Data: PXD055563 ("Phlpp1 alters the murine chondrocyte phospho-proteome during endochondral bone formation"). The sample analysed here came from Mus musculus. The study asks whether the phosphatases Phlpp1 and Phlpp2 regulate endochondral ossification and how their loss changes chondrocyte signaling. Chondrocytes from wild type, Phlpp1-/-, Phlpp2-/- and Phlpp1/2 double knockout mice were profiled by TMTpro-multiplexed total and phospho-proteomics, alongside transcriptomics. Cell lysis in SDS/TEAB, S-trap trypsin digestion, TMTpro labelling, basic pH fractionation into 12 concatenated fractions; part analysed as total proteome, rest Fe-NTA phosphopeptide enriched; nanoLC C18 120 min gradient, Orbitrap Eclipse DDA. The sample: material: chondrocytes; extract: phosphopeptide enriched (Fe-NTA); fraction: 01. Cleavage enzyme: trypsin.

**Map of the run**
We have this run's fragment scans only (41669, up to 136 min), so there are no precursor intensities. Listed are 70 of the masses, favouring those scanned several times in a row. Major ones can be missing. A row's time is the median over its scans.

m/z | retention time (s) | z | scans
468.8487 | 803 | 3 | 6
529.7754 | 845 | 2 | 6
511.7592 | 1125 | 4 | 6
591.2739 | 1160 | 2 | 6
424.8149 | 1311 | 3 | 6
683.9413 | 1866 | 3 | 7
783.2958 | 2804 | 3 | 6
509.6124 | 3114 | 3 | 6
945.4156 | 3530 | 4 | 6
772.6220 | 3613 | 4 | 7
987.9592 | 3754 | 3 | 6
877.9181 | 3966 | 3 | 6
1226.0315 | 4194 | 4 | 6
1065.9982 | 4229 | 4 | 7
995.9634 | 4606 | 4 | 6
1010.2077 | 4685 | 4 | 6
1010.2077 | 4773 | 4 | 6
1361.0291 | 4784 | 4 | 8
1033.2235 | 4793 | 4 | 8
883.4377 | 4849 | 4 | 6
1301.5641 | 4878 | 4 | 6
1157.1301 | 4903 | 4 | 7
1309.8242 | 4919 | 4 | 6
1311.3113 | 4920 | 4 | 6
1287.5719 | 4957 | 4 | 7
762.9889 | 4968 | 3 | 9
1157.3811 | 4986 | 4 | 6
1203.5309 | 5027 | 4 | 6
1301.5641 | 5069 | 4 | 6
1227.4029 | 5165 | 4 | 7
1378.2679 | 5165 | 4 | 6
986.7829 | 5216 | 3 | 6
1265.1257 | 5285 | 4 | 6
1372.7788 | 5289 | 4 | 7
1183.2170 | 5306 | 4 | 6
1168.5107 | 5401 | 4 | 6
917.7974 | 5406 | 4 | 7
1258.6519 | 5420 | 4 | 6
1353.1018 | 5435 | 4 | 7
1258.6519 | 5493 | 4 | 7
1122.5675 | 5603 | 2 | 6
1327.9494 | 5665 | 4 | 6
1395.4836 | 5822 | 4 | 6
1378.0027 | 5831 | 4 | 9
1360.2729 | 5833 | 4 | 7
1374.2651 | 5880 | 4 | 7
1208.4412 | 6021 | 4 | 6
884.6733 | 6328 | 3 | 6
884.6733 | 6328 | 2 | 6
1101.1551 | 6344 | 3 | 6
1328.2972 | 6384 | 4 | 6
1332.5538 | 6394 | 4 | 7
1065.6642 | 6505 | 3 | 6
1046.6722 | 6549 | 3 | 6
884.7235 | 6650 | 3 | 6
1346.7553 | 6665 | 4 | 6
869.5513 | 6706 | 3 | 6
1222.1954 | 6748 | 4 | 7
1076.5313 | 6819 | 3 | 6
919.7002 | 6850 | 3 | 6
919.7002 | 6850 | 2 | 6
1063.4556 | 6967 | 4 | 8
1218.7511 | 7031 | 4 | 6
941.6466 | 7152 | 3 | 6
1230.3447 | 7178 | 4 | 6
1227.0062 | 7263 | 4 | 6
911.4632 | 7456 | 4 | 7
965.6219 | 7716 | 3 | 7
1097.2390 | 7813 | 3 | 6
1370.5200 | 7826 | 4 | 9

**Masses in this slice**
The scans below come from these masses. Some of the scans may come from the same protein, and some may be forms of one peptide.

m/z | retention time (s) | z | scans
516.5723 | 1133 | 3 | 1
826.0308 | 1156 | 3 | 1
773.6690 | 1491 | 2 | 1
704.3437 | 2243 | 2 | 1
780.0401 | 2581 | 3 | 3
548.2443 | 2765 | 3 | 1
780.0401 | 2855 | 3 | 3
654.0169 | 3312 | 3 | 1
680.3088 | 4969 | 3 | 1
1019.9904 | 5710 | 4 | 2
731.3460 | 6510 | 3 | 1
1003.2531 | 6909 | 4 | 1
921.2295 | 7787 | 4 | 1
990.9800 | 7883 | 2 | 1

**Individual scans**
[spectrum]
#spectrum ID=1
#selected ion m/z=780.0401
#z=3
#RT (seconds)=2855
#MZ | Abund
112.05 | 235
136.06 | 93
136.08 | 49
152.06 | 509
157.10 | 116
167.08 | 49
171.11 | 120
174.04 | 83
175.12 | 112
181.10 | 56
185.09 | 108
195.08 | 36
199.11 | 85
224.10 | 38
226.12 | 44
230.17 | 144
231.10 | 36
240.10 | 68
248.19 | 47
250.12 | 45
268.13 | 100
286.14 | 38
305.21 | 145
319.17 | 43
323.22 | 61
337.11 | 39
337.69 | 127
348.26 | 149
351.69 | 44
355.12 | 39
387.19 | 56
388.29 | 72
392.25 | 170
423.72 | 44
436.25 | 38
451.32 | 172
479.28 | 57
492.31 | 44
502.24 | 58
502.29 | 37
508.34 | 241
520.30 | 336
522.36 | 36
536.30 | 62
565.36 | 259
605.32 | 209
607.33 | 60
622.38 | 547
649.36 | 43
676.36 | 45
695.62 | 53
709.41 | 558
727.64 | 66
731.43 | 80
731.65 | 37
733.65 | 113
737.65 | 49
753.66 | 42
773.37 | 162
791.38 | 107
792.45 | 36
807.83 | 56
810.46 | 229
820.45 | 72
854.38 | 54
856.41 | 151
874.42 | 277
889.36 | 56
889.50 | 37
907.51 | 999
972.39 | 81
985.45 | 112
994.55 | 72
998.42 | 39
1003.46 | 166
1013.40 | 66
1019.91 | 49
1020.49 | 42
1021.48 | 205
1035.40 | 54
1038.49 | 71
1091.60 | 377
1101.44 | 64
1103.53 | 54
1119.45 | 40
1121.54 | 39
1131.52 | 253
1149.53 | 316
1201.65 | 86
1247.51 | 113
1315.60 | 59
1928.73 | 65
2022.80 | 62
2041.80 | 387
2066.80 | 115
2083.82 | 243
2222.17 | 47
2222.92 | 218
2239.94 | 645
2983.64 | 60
Best candidate: [+304.2071]-SQSS[+79.9663]DTEQPSPTSGGGK[+304.2071] (prob. 95%)
From: Eukaryotic translation initiation factor 4B (Eif4b, Q8BGD9)
Fragment assignments:
907.51,y7
709.41,y5
622.38,y4
1091.60,y9
520.30,b2
1149.53,b8-H3PO4
565.36,y3
508.34,y2
810.46,y6
1021.48,b7-H3PO4
451.32,y1
392.25,b1
305.21,cleaved tag
171.11,internal-PT-CO
157.10,internal-PS-CO
1247.51,b8
185.09,internal-PS
791.38,b5-H3PO4
268.13,internal-SPT-H2O
1201.65,y10-H2O
199.11,internal-PT
972.39,b6-H2O
994.55,y8
1101.44,b7-H2O
607.33,b3
889.36,b5
181.10,internal-PT-H2O
167.08,internal-PS-H2O
676.36,b4-H3PO4
226.12,internal-QP
492.31,a2
1119.45,b7
286.14,internal-SPT
502.29,b2-H2O
889.50,y7-H2O
231.10,internal-TE
792.45,y6-H2O

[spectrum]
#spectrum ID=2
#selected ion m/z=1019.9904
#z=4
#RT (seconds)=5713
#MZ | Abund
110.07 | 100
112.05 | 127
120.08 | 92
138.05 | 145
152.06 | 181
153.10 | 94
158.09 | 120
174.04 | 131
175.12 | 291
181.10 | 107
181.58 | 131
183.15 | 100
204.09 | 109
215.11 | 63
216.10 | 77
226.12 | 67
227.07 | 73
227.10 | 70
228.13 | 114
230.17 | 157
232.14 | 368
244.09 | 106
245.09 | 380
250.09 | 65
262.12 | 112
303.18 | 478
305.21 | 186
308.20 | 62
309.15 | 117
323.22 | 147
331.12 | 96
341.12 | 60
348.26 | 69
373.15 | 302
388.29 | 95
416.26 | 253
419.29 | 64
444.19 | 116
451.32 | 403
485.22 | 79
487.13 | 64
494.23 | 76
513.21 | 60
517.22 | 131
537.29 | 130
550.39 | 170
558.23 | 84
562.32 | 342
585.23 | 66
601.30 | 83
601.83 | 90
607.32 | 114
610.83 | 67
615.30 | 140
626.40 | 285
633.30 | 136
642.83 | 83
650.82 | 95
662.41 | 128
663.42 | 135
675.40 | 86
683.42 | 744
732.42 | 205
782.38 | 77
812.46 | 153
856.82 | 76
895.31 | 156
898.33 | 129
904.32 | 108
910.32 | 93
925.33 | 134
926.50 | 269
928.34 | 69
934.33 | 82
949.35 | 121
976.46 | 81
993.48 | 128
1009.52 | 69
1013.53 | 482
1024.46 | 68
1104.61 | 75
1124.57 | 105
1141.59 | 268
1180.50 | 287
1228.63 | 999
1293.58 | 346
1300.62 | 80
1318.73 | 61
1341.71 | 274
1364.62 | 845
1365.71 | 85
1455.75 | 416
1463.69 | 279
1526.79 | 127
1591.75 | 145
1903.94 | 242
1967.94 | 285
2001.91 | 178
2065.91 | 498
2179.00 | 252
Best candidate: [+304.2071]-RS[+79.9663]M[+15.9949]EEFLAVQGSSQDLPM[+15.9949]QANLSQSNEGPLLAGR (prob. 98%)
From: AP2 associated kinase 1 (Aak1, A0A571BEI2)
Fragment assignments:
1228.63,y12
1364.62,b8
683.42,y7
2065.91,b15
1013.53,y10
303.18,y3
1455.75,y14
245.09,internal-PM[+15.9949]
232.14,y2
1293.58,b7
373.15,internal-PM[+15.9949]Q
175.12,y1
1180.50,b6
626.40,y6
1967.94,b15-H3PO4
1463.69,b9
1341.71,y13
926.50,y9
1141.59,y11
416.26,y4
2179.00,b16
305.21,cleaved tag
2001.91,b15-CH4SO
812.46,y8
1591.75,b10
517.22,b5 2+
1526.79,y15
158.09,y1-NH3
444.19,b4-NH3 2+
228.13,internal-VQ
244.09,internal-QD
1124.57,y11-NH3
331.12,internal-SQD
120.08,immonium F
1365.71,b9-H3PO4
558.23,internal-PM[+15.9949]QAN
1300.62,b8-CH4SO
216.10,internal-SQ
1024.46,b15-H2O 2+
215.11,y2-NH3

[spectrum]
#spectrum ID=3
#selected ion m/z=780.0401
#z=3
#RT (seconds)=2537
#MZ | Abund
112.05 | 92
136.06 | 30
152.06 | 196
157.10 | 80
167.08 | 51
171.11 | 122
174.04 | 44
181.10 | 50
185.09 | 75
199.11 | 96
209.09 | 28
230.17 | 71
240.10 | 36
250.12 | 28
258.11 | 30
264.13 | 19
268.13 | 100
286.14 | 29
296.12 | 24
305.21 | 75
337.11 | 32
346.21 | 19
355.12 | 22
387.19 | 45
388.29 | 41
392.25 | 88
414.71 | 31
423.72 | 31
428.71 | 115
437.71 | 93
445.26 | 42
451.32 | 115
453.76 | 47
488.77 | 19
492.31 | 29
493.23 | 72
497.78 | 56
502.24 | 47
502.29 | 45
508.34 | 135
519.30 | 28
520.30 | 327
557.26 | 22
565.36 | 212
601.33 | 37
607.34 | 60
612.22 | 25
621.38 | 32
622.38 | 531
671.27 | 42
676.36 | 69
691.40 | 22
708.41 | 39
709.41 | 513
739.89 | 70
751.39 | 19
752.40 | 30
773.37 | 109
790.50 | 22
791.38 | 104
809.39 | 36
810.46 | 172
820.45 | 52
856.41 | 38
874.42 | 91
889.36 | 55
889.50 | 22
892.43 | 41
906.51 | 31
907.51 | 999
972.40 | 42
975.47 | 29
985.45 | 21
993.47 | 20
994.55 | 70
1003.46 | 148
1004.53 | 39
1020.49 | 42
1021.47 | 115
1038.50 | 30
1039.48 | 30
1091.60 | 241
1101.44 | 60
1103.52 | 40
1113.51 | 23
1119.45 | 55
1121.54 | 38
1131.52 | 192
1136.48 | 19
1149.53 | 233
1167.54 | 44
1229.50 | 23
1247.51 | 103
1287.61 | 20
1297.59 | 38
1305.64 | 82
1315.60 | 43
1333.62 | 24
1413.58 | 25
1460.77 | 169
Same precursor as scan 1, but 5 min earlier. The peaks in common include scan 1's y2, y3, y4, y5, y6, y7, y8 and y9.
Best candidate: [+304.2071]-SQSS[+79.9663]DTEQPSPTSGGGK[+304.2071] (prob. 95%)
From: Eukaryotic translation initiation factor 4B (Eif4b, Q8BGD9)
Fragment assignments:
907.51,y7
622.38,y4
709.41,y5
520.30,b2
1091.60,y9
1149.53,b8-H3PO4
565.36,y3
810.46,y6
508.34,y2
171.11,internal-PT-CO
451.32,y1
1021.47,b7-H3PO4
791.38,b5-H3PO4
1247.51,b8
268.13,internal-SPT-H2O
199.11,internal-PT
392.25,b1
157.10,internal-PS-CO
185.09,internal-PS
305.21,cleaved tag
994.55,y8
676.36,b4-H3PO4
1101.44,b7-H2O
607.34,b3
497.78,y8 2+
889.36,b5
1119.45,b7
167.08,internal-PS-H2O
181.10,internal-PT-H2O
502.29,b2-H2O
445.26,y7-H2O 2+
972.40,b6-H2O
892.43,b6-H3PO4
601.33,y10-H2O 2+
240.10,internal-EQ-H2O
258.11,internal-EQ
286.14,internal-SPT
492.31,a2
1413.58,b10-H2O
1333.62,b10-H3PO4
1229.50,b8-H2O
691.40,y5-H2O
889.50,y7-H2O
346.21,y5-H2O 2+
488.77,y8-H2O 2+

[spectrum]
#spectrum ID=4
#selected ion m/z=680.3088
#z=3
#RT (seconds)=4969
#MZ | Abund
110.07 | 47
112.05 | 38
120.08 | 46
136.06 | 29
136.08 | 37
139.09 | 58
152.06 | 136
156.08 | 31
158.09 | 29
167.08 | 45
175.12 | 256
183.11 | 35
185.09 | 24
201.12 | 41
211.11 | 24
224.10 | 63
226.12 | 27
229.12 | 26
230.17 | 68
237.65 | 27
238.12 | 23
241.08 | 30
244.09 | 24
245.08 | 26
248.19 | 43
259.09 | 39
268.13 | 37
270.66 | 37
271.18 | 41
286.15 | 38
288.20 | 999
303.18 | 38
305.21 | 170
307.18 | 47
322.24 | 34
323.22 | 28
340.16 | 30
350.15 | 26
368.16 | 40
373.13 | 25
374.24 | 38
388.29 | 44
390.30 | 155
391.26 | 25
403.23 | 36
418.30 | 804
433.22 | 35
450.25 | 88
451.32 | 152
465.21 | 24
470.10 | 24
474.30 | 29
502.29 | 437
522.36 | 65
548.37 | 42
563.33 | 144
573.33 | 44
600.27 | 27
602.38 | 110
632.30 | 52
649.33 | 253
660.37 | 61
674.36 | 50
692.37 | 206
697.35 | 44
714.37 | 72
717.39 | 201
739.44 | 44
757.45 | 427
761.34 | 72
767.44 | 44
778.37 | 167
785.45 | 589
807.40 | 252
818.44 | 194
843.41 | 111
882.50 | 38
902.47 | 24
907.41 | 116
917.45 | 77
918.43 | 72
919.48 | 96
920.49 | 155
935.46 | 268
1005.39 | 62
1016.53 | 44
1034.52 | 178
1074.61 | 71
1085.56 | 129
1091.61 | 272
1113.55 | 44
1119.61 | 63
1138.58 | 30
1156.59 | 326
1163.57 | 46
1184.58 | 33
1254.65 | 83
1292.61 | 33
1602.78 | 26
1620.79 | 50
Best candidate: [+304.2071]-S[+79.9663]QM[+15.9949]EEVQDELFQR (prob. 99%)
From: Epidermal growth factor receptor kinase substrate 8 (Eps8, Q08509)
Fragment assignments:
502.29,b2-H3PO4
935.46,y7
175.12,y1
649.33,b3-H3PO4
807.40,y6
692.37,y5
1034.52,y8
305.21,cleaved tag
778.37,b4-H3PO4
563.33,y4
907.41,b5-H3PO4
450.25,y3
917.45,y7-H2O
918.43,y7-NH3
1005.39,b5
674.36,y5-H2O
120.08,immonium F
1163.57,y9
286.15,y2-NH3
303.18,y2
433.22,y3-NH3
1292.61,y10
158.09,y1-NH3
600.27,b2
373.13,internal-QDE

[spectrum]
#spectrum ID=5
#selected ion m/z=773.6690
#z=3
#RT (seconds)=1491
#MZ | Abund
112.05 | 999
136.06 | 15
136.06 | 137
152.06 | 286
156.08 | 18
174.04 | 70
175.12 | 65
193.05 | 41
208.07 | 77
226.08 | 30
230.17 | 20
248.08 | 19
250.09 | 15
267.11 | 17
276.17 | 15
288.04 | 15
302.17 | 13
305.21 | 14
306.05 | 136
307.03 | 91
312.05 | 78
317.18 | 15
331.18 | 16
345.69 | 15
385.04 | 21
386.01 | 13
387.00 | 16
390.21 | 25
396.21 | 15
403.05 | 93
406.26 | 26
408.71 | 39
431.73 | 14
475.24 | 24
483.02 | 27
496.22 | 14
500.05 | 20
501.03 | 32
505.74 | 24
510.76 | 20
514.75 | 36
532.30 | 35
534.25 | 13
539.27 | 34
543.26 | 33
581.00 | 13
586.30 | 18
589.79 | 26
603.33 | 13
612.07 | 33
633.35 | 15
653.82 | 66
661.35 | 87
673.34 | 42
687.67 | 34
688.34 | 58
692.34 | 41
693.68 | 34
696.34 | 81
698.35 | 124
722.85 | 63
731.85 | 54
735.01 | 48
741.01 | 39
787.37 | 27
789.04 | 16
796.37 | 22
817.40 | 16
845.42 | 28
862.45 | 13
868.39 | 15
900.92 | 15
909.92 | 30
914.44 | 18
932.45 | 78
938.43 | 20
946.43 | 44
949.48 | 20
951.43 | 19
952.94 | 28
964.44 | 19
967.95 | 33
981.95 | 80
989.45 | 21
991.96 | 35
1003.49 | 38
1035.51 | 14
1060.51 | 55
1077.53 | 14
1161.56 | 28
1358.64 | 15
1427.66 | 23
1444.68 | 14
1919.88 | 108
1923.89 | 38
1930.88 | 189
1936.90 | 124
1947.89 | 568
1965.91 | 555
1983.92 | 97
Best candidate: [+304.2071]-TGS[+79.9663]ESS[+79.9663]QTGASATSGRNTR (prob. 85%); or [+304.2071]-T[+79.9663]GSESS[+79.9663]QTGASATSGRNTR (prob. 10%)
From: Eukaryotic translation initiation factor 4B (Eif4b, Q8BGD9)
Fragment assignments for the leading candidate:
661.35,b4-H3PO4
932.45,y9-NH3
653.82,y13 2+
175.12,y1
688.34,y14-H3PO4 2+
1060.51,y11-NH3
731.85,y15-H3PO4 2+
673.34,y6-NH3
741.01,precursor-H3PO4 3+
1003.49,y10-NH3
532.30,b3-H3PO4
539.27,y11 2+
1161.56,y12-NH3
845.42,y8-NH3
589.79,y12 2+
406.26,b1
390.21,y3
475.24,y9 2+
796.37,y16-H3PO4 2+
949.48,y9
510.76,y10 2+
586.30,y5-NH3
396.21,y7 2+
276.17,y2
345.69,y6 2+
305.21,cleaved tag
1077.53,y11
431.73,y8 2+
603.33,y5
302.17,y5 2+
862.45,y8

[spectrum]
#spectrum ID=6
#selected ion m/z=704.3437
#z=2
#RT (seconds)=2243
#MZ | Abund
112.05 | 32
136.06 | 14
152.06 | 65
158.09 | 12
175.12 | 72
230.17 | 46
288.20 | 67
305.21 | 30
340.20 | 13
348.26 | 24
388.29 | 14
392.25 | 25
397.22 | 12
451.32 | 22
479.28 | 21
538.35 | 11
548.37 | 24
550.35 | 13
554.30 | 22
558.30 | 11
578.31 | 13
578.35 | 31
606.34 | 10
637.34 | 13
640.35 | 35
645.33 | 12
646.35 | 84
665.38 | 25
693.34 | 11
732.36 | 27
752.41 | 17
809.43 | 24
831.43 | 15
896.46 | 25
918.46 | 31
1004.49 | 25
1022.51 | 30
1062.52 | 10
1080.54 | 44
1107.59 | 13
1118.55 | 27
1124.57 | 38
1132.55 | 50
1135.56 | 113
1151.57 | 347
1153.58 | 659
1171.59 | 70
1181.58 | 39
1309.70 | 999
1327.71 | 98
Best candidate: [+304.2071]-SSVSSGSGS[+79.9663]LR (prob. 85%)
From: Isoform 2 of Disks large homolog 1 (Dlg1, Q811D0-2) (or a close relative)
Fragment assignments:
175.12,y1
288.20,y2
578.35,b3
918.46,y10-H3PO4
1022.51,b9-H3PO4
305.21,cleaved tag
732.36,y8-H3PO4
392.25,b1
665.38,b4
896.46,b7
809.43,b6
479.28,b2
752.41,b5
831.43,y9-H3PO4
550.35,a3
645.33,y7-H3PO4
158.09,y1-NH3
558.30,y6-H3PO4

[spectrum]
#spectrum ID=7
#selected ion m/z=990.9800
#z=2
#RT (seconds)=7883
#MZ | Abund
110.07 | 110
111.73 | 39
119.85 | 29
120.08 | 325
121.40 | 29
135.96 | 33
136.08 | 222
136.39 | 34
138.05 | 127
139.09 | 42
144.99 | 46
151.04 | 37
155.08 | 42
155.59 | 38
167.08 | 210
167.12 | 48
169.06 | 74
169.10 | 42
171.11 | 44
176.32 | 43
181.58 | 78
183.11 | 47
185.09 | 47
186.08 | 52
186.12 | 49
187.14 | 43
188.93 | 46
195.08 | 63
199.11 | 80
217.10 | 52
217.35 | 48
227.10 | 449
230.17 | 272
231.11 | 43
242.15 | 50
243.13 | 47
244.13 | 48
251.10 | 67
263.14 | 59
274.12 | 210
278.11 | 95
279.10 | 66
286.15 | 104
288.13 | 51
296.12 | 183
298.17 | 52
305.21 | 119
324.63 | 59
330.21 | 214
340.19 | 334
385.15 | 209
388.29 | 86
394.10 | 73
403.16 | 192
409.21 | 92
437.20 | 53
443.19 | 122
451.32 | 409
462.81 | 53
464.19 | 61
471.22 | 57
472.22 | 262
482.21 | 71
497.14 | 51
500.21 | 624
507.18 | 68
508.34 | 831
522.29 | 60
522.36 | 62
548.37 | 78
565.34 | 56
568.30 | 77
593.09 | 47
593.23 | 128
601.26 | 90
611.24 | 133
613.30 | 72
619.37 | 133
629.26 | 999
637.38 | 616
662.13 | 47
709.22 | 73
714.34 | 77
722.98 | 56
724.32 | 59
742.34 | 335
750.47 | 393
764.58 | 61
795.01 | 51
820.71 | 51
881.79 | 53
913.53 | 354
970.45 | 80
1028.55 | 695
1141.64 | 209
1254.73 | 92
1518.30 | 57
Best candidate: [+42.0106]-SGFS[+79.9663]PELIDYLEGK[+304.2071] (prob. 95%)
From: General transcription factor IIIC, polypeptide 3 (Gtf3c3, Q3TMP1)
Fragment assignments:
629.26,b6-H3PO4
508.34,y2
1028.55,y6
500.21,b5-H3PO4
637.38,y3
227.10,internal-PE
451.32,y1
750.47,y4
913.53,y5
742.34,b7-H3PO4
340.19,internal-PEL
120.08,immonium F
136.08,immonium Y
1141.64,y7
403.16,b4-H3PO4
619.37,y3-H2O
305.21,cleaved tag
1254.73,y8
199.11,internal-PE-CO
970.45,b9-H3PO4
568.30,internal-PELID
169.06,b2-H2O
709.22,b6-H2O
394.10,internal-S[+79.9663]PE
507.18,internal-S[+79.9663]PEL
251.10,internal-DY-CO
279.10,internal-DY
243.13,internal-EL

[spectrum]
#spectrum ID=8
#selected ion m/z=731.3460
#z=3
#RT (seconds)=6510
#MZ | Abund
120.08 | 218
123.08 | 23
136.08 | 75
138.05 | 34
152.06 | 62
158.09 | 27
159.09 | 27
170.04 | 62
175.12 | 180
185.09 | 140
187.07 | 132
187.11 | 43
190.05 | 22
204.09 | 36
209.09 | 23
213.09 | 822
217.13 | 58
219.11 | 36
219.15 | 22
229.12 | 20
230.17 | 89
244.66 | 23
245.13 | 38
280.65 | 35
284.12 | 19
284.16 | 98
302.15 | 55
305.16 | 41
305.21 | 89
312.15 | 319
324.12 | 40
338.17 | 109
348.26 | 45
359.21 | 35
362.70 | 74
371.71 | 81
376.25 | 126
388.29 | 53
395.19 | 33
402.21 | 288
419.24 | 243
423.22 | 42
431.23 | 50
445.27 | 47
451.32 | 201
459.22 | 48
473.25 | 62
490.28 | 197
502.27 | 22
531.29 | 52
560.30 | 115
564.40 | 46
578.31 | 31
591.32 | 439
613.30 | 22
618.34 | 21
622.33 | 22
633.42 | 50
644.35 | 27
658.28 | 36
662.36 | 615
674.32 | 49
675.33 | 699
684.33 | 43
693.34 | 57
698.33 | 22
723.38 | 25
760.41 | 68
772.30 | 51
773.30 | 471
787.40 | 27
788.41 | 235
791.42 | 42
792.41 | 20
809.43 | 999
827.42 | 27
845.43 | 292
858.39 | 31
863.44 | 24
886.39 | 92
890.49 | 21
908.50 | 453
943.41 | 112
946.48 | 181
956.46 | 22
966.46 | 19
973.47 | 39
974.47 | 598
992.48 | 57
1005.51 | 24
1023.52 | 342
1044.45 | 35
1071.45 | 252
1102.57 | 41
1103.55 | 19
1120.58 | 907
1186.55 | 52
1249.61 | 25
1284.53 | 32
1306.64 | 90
Best candidate: [+304.2071]-AS[+79.9663]DDLGEPDVFATAPFR (prob. 99%)
From: AP2 associated kinase 1 (Aak1, A0A571BEI2)
Fragment assignments:
809.43,y7
1120.58,y10
213.09,internal-PD
675.33,b4-H3PO4
662.36,y6
974.47,b7-H3PO4
773.30,b4
908.50,y8
591.32,y5
1023.52,y9
312.15,internal-PDV
845.43,b6-H3PO4
402.21,y3-NH3
419.24,y3
788.41,b5-H3PO4
120.08,immonium F
490.28,y4
175.12,y1
185.09,internal-PD-CO
187.07,internal-GE
376.25,b1
560.30,b3-H3PO4
943.41,b6
886.39,b5
1306.64,y12
305.21,cleaved tag
473.25,y4-NH3
217.13,internal-PF-CO
1186.55,b9-H3PO4
459.22,internal-PDVF
445.27,b2-H3PO4
348.26,a1
791.42,y7-H2O
1102.57,y10-H2O
305.16,y2-NH3
245.13,internal-PF
219.11,internal-FA
658.28,b3
1284.53,b9
858.39,a5
644.35,y6-H2O
158.09,y1-NH3
1249.61,y11
1005.51,y9-H2O
890.49,y8-H2O
229.12,internal-DL
792.41,y7-NH3
1103.55,y10-NH3
284.12,internal-GEP

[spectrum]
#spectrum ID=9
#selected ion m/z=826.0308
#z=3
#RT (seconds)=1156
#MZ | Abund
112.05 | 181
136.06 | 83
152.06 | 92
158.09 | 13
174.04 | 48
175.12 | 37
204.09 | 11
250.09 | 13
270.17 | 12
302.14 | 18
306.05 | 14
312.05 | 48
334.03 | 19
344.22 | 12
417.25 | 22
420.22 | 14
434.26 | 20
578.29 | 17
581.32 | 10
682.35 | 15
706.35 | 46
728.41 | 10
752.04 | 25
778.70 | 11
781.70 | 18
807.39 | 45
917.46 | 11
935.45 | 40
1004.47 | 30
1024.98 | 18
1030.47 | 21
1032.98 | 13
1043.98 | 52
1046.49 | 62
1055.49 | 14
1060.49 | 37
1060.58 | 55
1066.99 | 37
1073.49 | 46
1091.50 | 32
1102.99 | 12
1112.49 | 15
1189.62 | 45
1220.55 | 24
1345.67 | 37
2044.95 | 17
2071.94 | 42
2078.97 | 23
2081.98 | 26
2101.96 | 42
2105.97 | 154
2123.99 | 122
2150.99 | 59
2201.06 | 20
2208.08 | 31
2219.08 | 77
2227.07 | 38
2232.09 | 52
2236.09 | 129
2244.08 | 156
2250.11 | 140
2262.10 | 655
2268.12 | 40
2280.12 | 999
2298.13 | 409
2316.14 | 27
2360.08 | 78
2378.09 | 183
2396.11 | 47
Best candidate: [+304.2071]-ERSRTGS[+79.9663]ESS[+79.9663]QTGASATSGR (prob. 55%); or [+304.2071]-ERSRTGS[+79.9663]ES[+79.9663]SQTGASATSGR (prob. 15%); or [+304.2071]-ERSRT[+79.9663]GSESS[+79.9663]QTGASATSGR (prob. 10%)
From: Eukaryotic translation initiation factor 4B (Eif4b, Q8BGD9), if the peptide is right
Fragment assignments for the leading candidate:
1060.58,b7-H3PO4
706.35,y8
807.39,y9
1189.62,b8-H3PO4
935.45,y10
175.12,y1
1091.50,y12-H3PO4
1004.47,y11-H3PO4
1220.55,y13-H3PO4
417.25,b4 2+
1030.47,b17-H3PO4 2+
434.26,b1
302.14,y3-NH3
578.29,y6
420.22,y4
158.09,y1-NH3

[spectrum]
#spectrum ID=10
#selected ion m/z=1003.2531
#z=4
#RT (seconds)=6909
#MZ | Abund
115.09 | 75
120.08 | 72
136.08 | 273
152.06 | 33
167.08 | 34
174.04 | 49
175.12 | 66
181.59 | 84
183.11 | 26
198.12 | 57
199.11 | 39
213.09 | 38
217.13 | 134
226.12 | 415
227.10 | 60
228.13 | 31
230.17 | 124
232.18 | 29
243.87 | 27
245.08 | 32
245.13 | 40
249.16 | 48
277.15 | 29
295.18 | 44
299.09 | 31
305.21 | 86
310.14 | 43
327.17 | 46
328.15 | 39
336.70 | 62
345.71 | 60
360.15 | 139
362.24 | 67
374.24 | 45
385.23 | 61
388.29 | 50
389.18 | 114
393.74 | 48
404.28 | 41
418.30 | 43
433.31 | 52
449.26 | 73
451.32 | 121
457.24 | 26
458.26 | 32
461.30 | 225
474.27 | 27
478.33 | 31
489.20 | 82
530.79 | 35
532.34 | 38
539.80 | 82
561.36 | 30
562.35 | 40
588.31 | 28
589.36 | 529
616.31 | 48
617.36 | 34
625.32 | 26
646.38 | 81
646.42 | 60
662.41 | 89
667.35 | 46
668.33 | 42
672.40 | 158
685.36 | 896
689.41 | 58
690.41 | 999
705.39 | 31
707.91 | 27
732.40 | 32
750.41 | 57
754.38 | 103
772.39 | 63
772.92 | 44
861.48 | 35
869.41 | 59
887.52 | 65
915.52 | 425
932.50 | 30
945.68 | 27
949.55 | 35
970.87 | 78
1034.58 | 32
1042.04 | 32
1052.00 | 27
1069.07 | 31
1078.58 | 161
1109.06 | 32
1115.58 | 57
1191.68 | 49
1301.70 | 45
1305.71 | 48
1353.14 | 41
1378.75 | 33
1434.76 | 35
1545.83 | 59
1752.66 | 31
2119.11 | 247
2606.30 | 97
Best candidate: [+304.2071]-GVQTPQYLNPFDEPETFVMIK[+304.2071]DS[+79.9663]PPQSTR (prob. 99%)
From: EH domain-binding protein 1 (Ehbp1, Q69ZW3)
Fragment assignments:
690.41,b4
685.36,y6
589.36,b3
915.52,b6
226.12,internal-PQ
136.08,immonium Y
2119.11,y16-H3PO4
461.30,b2
1078.58,b7
672.40,b4-H2O
360.15,internal-PFD
217.13,internal-PF-CO
389.18,internal-PQY
754.38,y7-H3PO4
662.41,a4
305.21,cleaved tag
489.20,internal-PFDE
120.08,immonium F
362.24,b1
175.12,y1
887.52,a6
227.10,internal-EP
869.41,y8-H3PO4
1545.83,y11-H3PO4
198.12,internal-PQ-CO
433.31,a2
1191.68,b8
616.31,internal-PQYLN
1305.71,b9
249.16,internal-YL-CO
667.35,y6-H2O
327.17,internal-QTP
1301.70,y9-H3PO4
310.14,internal-PET-H2O
668.33,y6-NH3
1353.14,y20 2+
245.13,internal-PF
199.11,internal-TP
328.15,internal-PET
1109.06,y16 2+
245.08,internal-DE
228.13,internal-VQ
561.36,a3
277.15,internal-YL
588.31,y5
1052.00,y15-NH3 2+
707.91,y10-H3PO4 2+

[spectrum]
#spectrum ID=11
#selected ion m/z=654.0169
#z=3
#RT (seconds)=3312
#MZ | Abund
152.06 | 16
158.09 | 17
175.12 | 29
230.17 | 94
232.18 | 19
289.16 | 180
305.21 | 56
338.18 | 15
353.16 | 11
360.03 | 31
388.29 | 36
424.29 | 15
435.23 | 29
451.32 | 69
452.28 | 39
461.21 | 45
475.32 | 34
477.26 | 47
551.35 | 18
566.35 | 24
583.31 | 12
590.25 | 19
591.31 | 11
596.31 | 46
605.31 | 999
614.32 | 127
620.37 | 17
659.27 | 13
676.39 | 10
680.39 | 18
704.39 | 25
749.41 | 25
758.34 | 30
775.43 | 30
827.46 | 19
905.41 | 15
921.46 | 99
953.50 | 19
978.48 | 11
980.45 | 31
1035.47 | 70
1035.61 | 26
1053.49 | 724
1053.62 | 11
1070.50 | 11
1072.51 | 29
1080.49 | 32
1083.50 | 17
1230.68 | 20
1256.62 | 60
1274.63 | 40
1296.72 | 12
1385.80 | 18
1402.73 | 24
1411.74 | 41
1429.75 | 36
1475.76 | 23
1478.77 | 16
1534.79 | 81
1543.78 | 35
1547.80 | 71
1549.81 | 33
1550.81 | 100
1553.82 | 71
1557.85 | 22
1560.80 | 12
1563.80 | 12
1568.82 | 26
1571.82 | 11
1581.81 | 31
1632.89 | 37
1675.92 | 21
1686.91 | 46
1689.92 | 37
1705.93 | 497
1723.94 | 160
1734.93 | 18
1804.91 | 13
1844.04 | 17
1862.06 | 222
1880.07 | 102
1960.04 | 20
Best candidate: [+304.2071]-GDK[+304.2071]GS[+79.9663]FNDK[+304.2071] (prob. 90%)
From: Isoform 2 of Disks large homolog 1 (Dlg1, Q811D0-2)
Fragment assignments:
451.32,y1
305.21,cleaved tag
477.26,b2
1411.74,b8-H3PO4
1035.61,b5-H3PO4
566.35,y2
1960.04,precursor
827.46,y4
953.50,y6-H3PO4
680.39,y3
1385.80,y7-H3PO4
1296.72,b7-H3PO4

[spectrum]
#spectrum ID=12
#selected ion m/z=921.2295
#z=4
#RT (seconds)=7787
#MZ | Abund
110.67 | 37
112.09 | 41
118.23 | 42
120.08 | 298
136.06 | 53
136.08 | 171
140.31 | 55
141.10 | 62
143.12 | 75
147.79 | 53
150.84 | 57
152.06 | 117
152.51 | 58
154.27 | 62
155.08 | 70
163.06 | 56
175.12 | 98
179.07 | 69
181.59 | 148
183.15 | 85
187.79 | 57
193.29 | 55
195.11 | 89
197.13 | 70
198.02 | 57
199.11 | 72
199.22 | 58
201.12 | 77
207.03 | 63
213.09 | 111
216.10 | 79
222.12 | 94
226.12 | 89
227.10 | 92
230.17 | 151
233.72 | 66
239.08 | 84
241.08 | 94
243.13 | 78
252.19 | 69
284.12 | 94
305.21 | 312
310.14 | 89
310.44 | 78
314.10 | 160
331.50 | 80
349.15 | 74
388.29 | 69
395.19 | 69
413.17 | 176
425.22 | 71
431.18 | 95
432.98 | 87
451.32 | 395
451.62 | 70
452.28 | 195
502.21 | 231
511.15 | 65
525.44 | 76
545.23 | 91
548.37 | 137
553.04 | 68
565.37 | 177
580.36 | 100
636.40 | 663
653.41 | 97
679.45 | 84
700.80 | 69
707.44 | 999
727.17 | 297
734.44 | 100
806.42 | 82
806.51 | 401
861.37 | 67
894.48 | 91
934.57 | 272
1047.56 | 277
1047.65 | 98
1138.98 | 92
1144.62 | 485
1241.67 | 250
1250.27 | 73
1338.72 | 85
Best candidate: [+304.2071]-FLAAVQLPEGFNLLC[+57.0215]ST[+79.9663]PPPPPDTGPEK[+304.2071] selected as M+1 (prob. 65%); or [+304.2071]-FLAAVQLPEGFNLLC[+57.0215]S[+79.9663]TPPPPPDTGPEK[+304.2071] selected as M+1 (prob. 30%)
From: Rho guanine nucleotide exchange factor 17 (Arhgef17, Q80U35)
Fragment assignments for the leading candidate:
707.44,b4
636.40,b3
1144.62,y8
806.51,b5
451.32,y1
305.21,cleaved tag
120.08,immonium F
1047.56,y7
934.57,b6
1241.67,y9
452.28,b1
565.37,b2
213.09,internal-PD
734.44,y4
580.36,y2
1047.65,b7
284.12,internal-PEG
227.10,internal-PE
545.23,internal-PEGFN
195.11,internal-PP
310.14,internal-PPD
1338.72,y10
679.45,a4
199.11,internal-PE-CO
155.08,internal-GP

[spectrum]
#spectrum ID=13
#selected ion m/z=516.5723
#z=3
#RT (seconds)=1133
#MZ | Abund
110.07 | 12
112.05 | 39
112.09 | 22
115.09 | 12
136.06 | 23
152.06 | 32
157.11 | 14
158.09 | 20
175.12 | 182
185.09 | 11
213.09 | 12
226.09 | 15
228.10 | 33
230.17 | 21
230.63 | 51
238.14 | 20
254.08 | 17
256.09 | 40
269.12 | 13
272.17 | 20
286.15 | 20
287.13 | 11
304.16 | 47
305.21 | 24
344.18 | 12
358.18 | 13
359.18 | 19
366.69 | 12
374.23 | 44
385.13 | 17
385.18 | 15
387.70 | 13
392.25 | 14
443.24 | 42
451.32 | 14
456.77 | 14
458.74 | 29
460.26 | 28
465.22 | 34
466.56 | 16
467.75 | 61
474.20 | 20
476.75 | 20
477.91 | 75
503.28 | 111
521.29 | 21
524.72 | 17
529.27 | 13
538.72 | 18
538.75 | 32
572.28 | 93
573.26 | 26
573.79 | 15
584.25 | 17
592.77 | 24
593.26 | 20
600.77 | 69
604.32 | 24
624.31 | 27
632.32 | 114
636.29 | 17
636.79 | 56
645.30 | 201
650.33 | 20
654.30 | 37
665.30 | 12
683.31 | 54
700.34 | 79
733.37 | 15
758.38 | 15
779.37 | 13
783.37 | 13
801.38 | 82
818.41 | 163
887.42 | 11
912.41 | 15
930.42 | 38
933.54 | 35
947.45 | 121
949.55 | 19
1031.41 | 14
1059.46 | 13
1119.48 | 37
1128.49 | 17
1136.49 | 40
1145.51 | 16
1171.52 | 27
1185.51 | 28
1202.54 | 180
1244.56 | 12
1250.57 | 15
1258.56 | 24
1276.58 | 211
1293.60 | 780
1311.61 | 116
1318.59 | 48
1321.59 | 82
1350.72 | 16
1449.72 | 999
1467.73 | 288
Best candidate: [+304.2071]-S[+79.9663]EETQERER (prob. 99%)
From: Eukaryotic translation initiation factor 4B (Eif4b, Q8BGD9)
Fragment assignments:
175.12,y1
818.41,y6
947.45,y7
632.32,b3-H3PO4
503.28,b2-H3PO4
572.28,y4-NH3
801.38,y6-NH3
700.34,y5-NH3
230.63,y3 2+
304.16,y2
443.24,y3-NH3
930.42,y7-NH3
465.22,y7-H2O 2+
538.75,y8 2+
460.26,y3
573.26,a2
305.21,cleaved tag
112.09,immonium R-NH3
158.09,y1-NH3
286.15,y2-H2O
359.18,y5 2+
733.37,b4-H3PO4
573.79,b7-H3PO4 2+
157.11,y1-H2O
1059.46,y8-NH3
1244.56,b7
287.13,y2-NH3

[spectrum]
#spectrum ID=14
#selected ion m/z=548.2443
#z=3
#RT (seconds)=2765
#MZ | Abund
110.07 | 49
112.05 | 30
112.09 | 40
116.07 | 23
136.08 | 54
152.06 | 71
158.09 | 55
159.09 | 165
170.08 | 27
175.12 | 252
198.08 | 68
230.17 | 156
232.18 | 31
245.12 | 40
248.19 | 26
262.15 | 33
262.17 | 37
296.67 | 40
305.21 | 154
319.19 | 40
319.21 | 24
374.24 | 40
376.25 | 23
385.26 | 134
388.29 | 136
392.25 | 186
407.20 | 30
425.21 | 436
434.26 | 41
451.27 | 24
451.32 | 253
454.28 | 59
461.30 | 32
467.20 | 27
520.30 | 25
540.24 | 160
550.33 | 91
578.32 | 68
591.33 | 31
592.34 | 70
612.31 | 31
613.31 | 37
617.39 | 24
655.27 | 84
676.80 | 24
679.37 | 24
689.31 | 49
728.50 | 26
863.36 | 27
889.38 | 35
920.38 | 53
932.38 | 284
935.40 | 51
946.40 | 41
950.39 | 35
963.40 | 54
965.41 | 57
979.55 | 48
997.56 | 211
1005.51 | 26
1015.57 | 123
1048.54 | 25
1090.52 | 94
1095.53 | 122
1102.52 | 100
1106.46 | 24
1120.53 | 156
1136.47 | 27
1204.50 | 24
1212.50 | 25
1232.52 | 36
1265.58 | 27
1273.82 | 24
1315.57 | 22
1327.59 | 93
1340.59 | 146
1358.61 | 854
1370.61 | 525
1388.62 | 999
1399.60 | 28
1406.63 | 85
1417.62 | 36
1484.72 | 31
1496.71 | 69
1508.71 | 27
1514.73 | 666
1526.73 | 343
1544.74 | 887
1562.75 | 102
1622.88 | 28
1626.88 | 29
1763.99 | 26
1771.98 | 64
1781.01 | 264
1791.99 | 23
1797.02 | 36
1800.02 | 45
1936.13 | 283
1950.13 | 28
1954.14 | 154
Best candidate: [+304.2071]-SWSS[+79.9663]RDDYSR (prob. 50%); or [+304.2071]-SWS[+79.9663]SRDDYSR (prob. 50%)
From: Eukaryotic translation initiation factor 4B (Eif4b, Q8BGD9)
Fragment assignments for the leading candidate:
425.21,y3
175.12,y1
392.25,b1
159.09,immonium W
540.24,y4
1120.53,b7-H3PO4
305.21,cleaved tag
550.33,a2
655.27,y5
578.32,b2
158.09,y1-NH3
136.08,immonium Y
245.12,y2-NH3
112.09,immonium R-NH3
262.15,y2
407.20,y3-H2O
1005.51,b6-H3PO4

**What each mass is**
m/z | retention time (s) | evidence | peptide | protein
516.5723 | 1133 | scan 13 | [+304.2071]-S[+79.9663]EETQERER | Eif4b
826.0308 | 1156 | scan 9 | [+304.2071]-ERSRTGS[+79.9663]ESS[+79.9663]QTGASATSGR (uncertain) | Eif4b, if the peptide is right
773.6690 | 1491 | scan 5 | [+304.2071]-TGS[+79.9663]ESS[+79.9663]QTGASATSGRNTR (site uncertain) | Eif4b
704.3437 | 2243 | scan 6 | [+304.2071]-SSVSSGSGS[+79.9663]LR | Dlg1 (or a close relative)
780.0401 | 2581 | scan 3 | [+304.2071]-SQSS[+79.9663]DTEQPSPTSGGGK[+304.2071] | Eif4b
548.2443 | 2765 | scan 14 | [+304.2071]-SWSS[+79.9663]RDDYSR (site uncertain) | Eif4b
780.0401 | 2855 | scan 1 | [+304.2071]-SQSS[+79.9663]DTEQPSPTSGGGK[+304.2071] | Eif4b
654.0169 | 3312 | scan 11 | [+304.2071]-GDK[+304.2071]GS[+79.9663]FNDK[+304.2071] | Dlg1
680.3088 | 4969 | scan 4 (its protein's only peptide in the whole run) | [+304.2071]-S[+79.9663]QM[+15.9949]EEVQDELFQR | Eps8 (rests on one peptide)
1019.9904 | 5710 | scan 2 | [+304.2071]-RS[+79.9663]M[+15.9949]EEFLAVQGSSQDLPM[+15.9949]QANLSQSNEGPLLAGR | Aak1
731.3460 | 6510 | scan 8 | [+304.2071]-AS[+79.9663]DDLGEPDVFATAPFR | Aak1
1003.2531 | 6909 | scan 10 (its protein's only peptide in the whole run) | [+304.2071]-GVQTPQYLNPFDEPETFVMIK[+304.2071]DS[+79.9663]PPQSTR | Ehbp1 (rests on one peptide)
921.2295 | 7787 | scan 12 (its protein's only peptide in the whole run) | [+304.2071]-FLAAVQLPEGFNLLC[+57.0215]ST[+79.9663]PPPPPDTGPEK[+304.2071] selected as M+1 (site uncertain) | Arhgef17 (rests on one peptide)
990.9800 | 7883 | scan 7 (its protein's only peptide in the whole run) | [+42.0106]-SGFS[+79.9663]PELIDYLEGK[+304.2071] | Gtf3c3 (rests on one peptide)

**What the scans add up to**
- Scans 1, 3, 5, 13 and 14: 4 peptides of Eukaryotic translation initiation factor 4B (Eif4b, Q8BGD9). These scans cover residues 309-318, 409-417, 420-438 and 495-511 of its 611 residues. Scan 9 may belong here too.
- Scans 2 and 8: 2 peptides of AP2 associated kinase 1 (Aak1, A0A571BEI2). These scans cover residues 270-286 and 329-362 of its 510 residues.
- Scans 6 and 11: 2 peptides of Isoform 2 of Disks large homolog 1 (Dlg1, Q811D0-2). These scans cover residues 534-544 and 633-641 of its 893 residues. 1 of the peptides could also come from a close relative.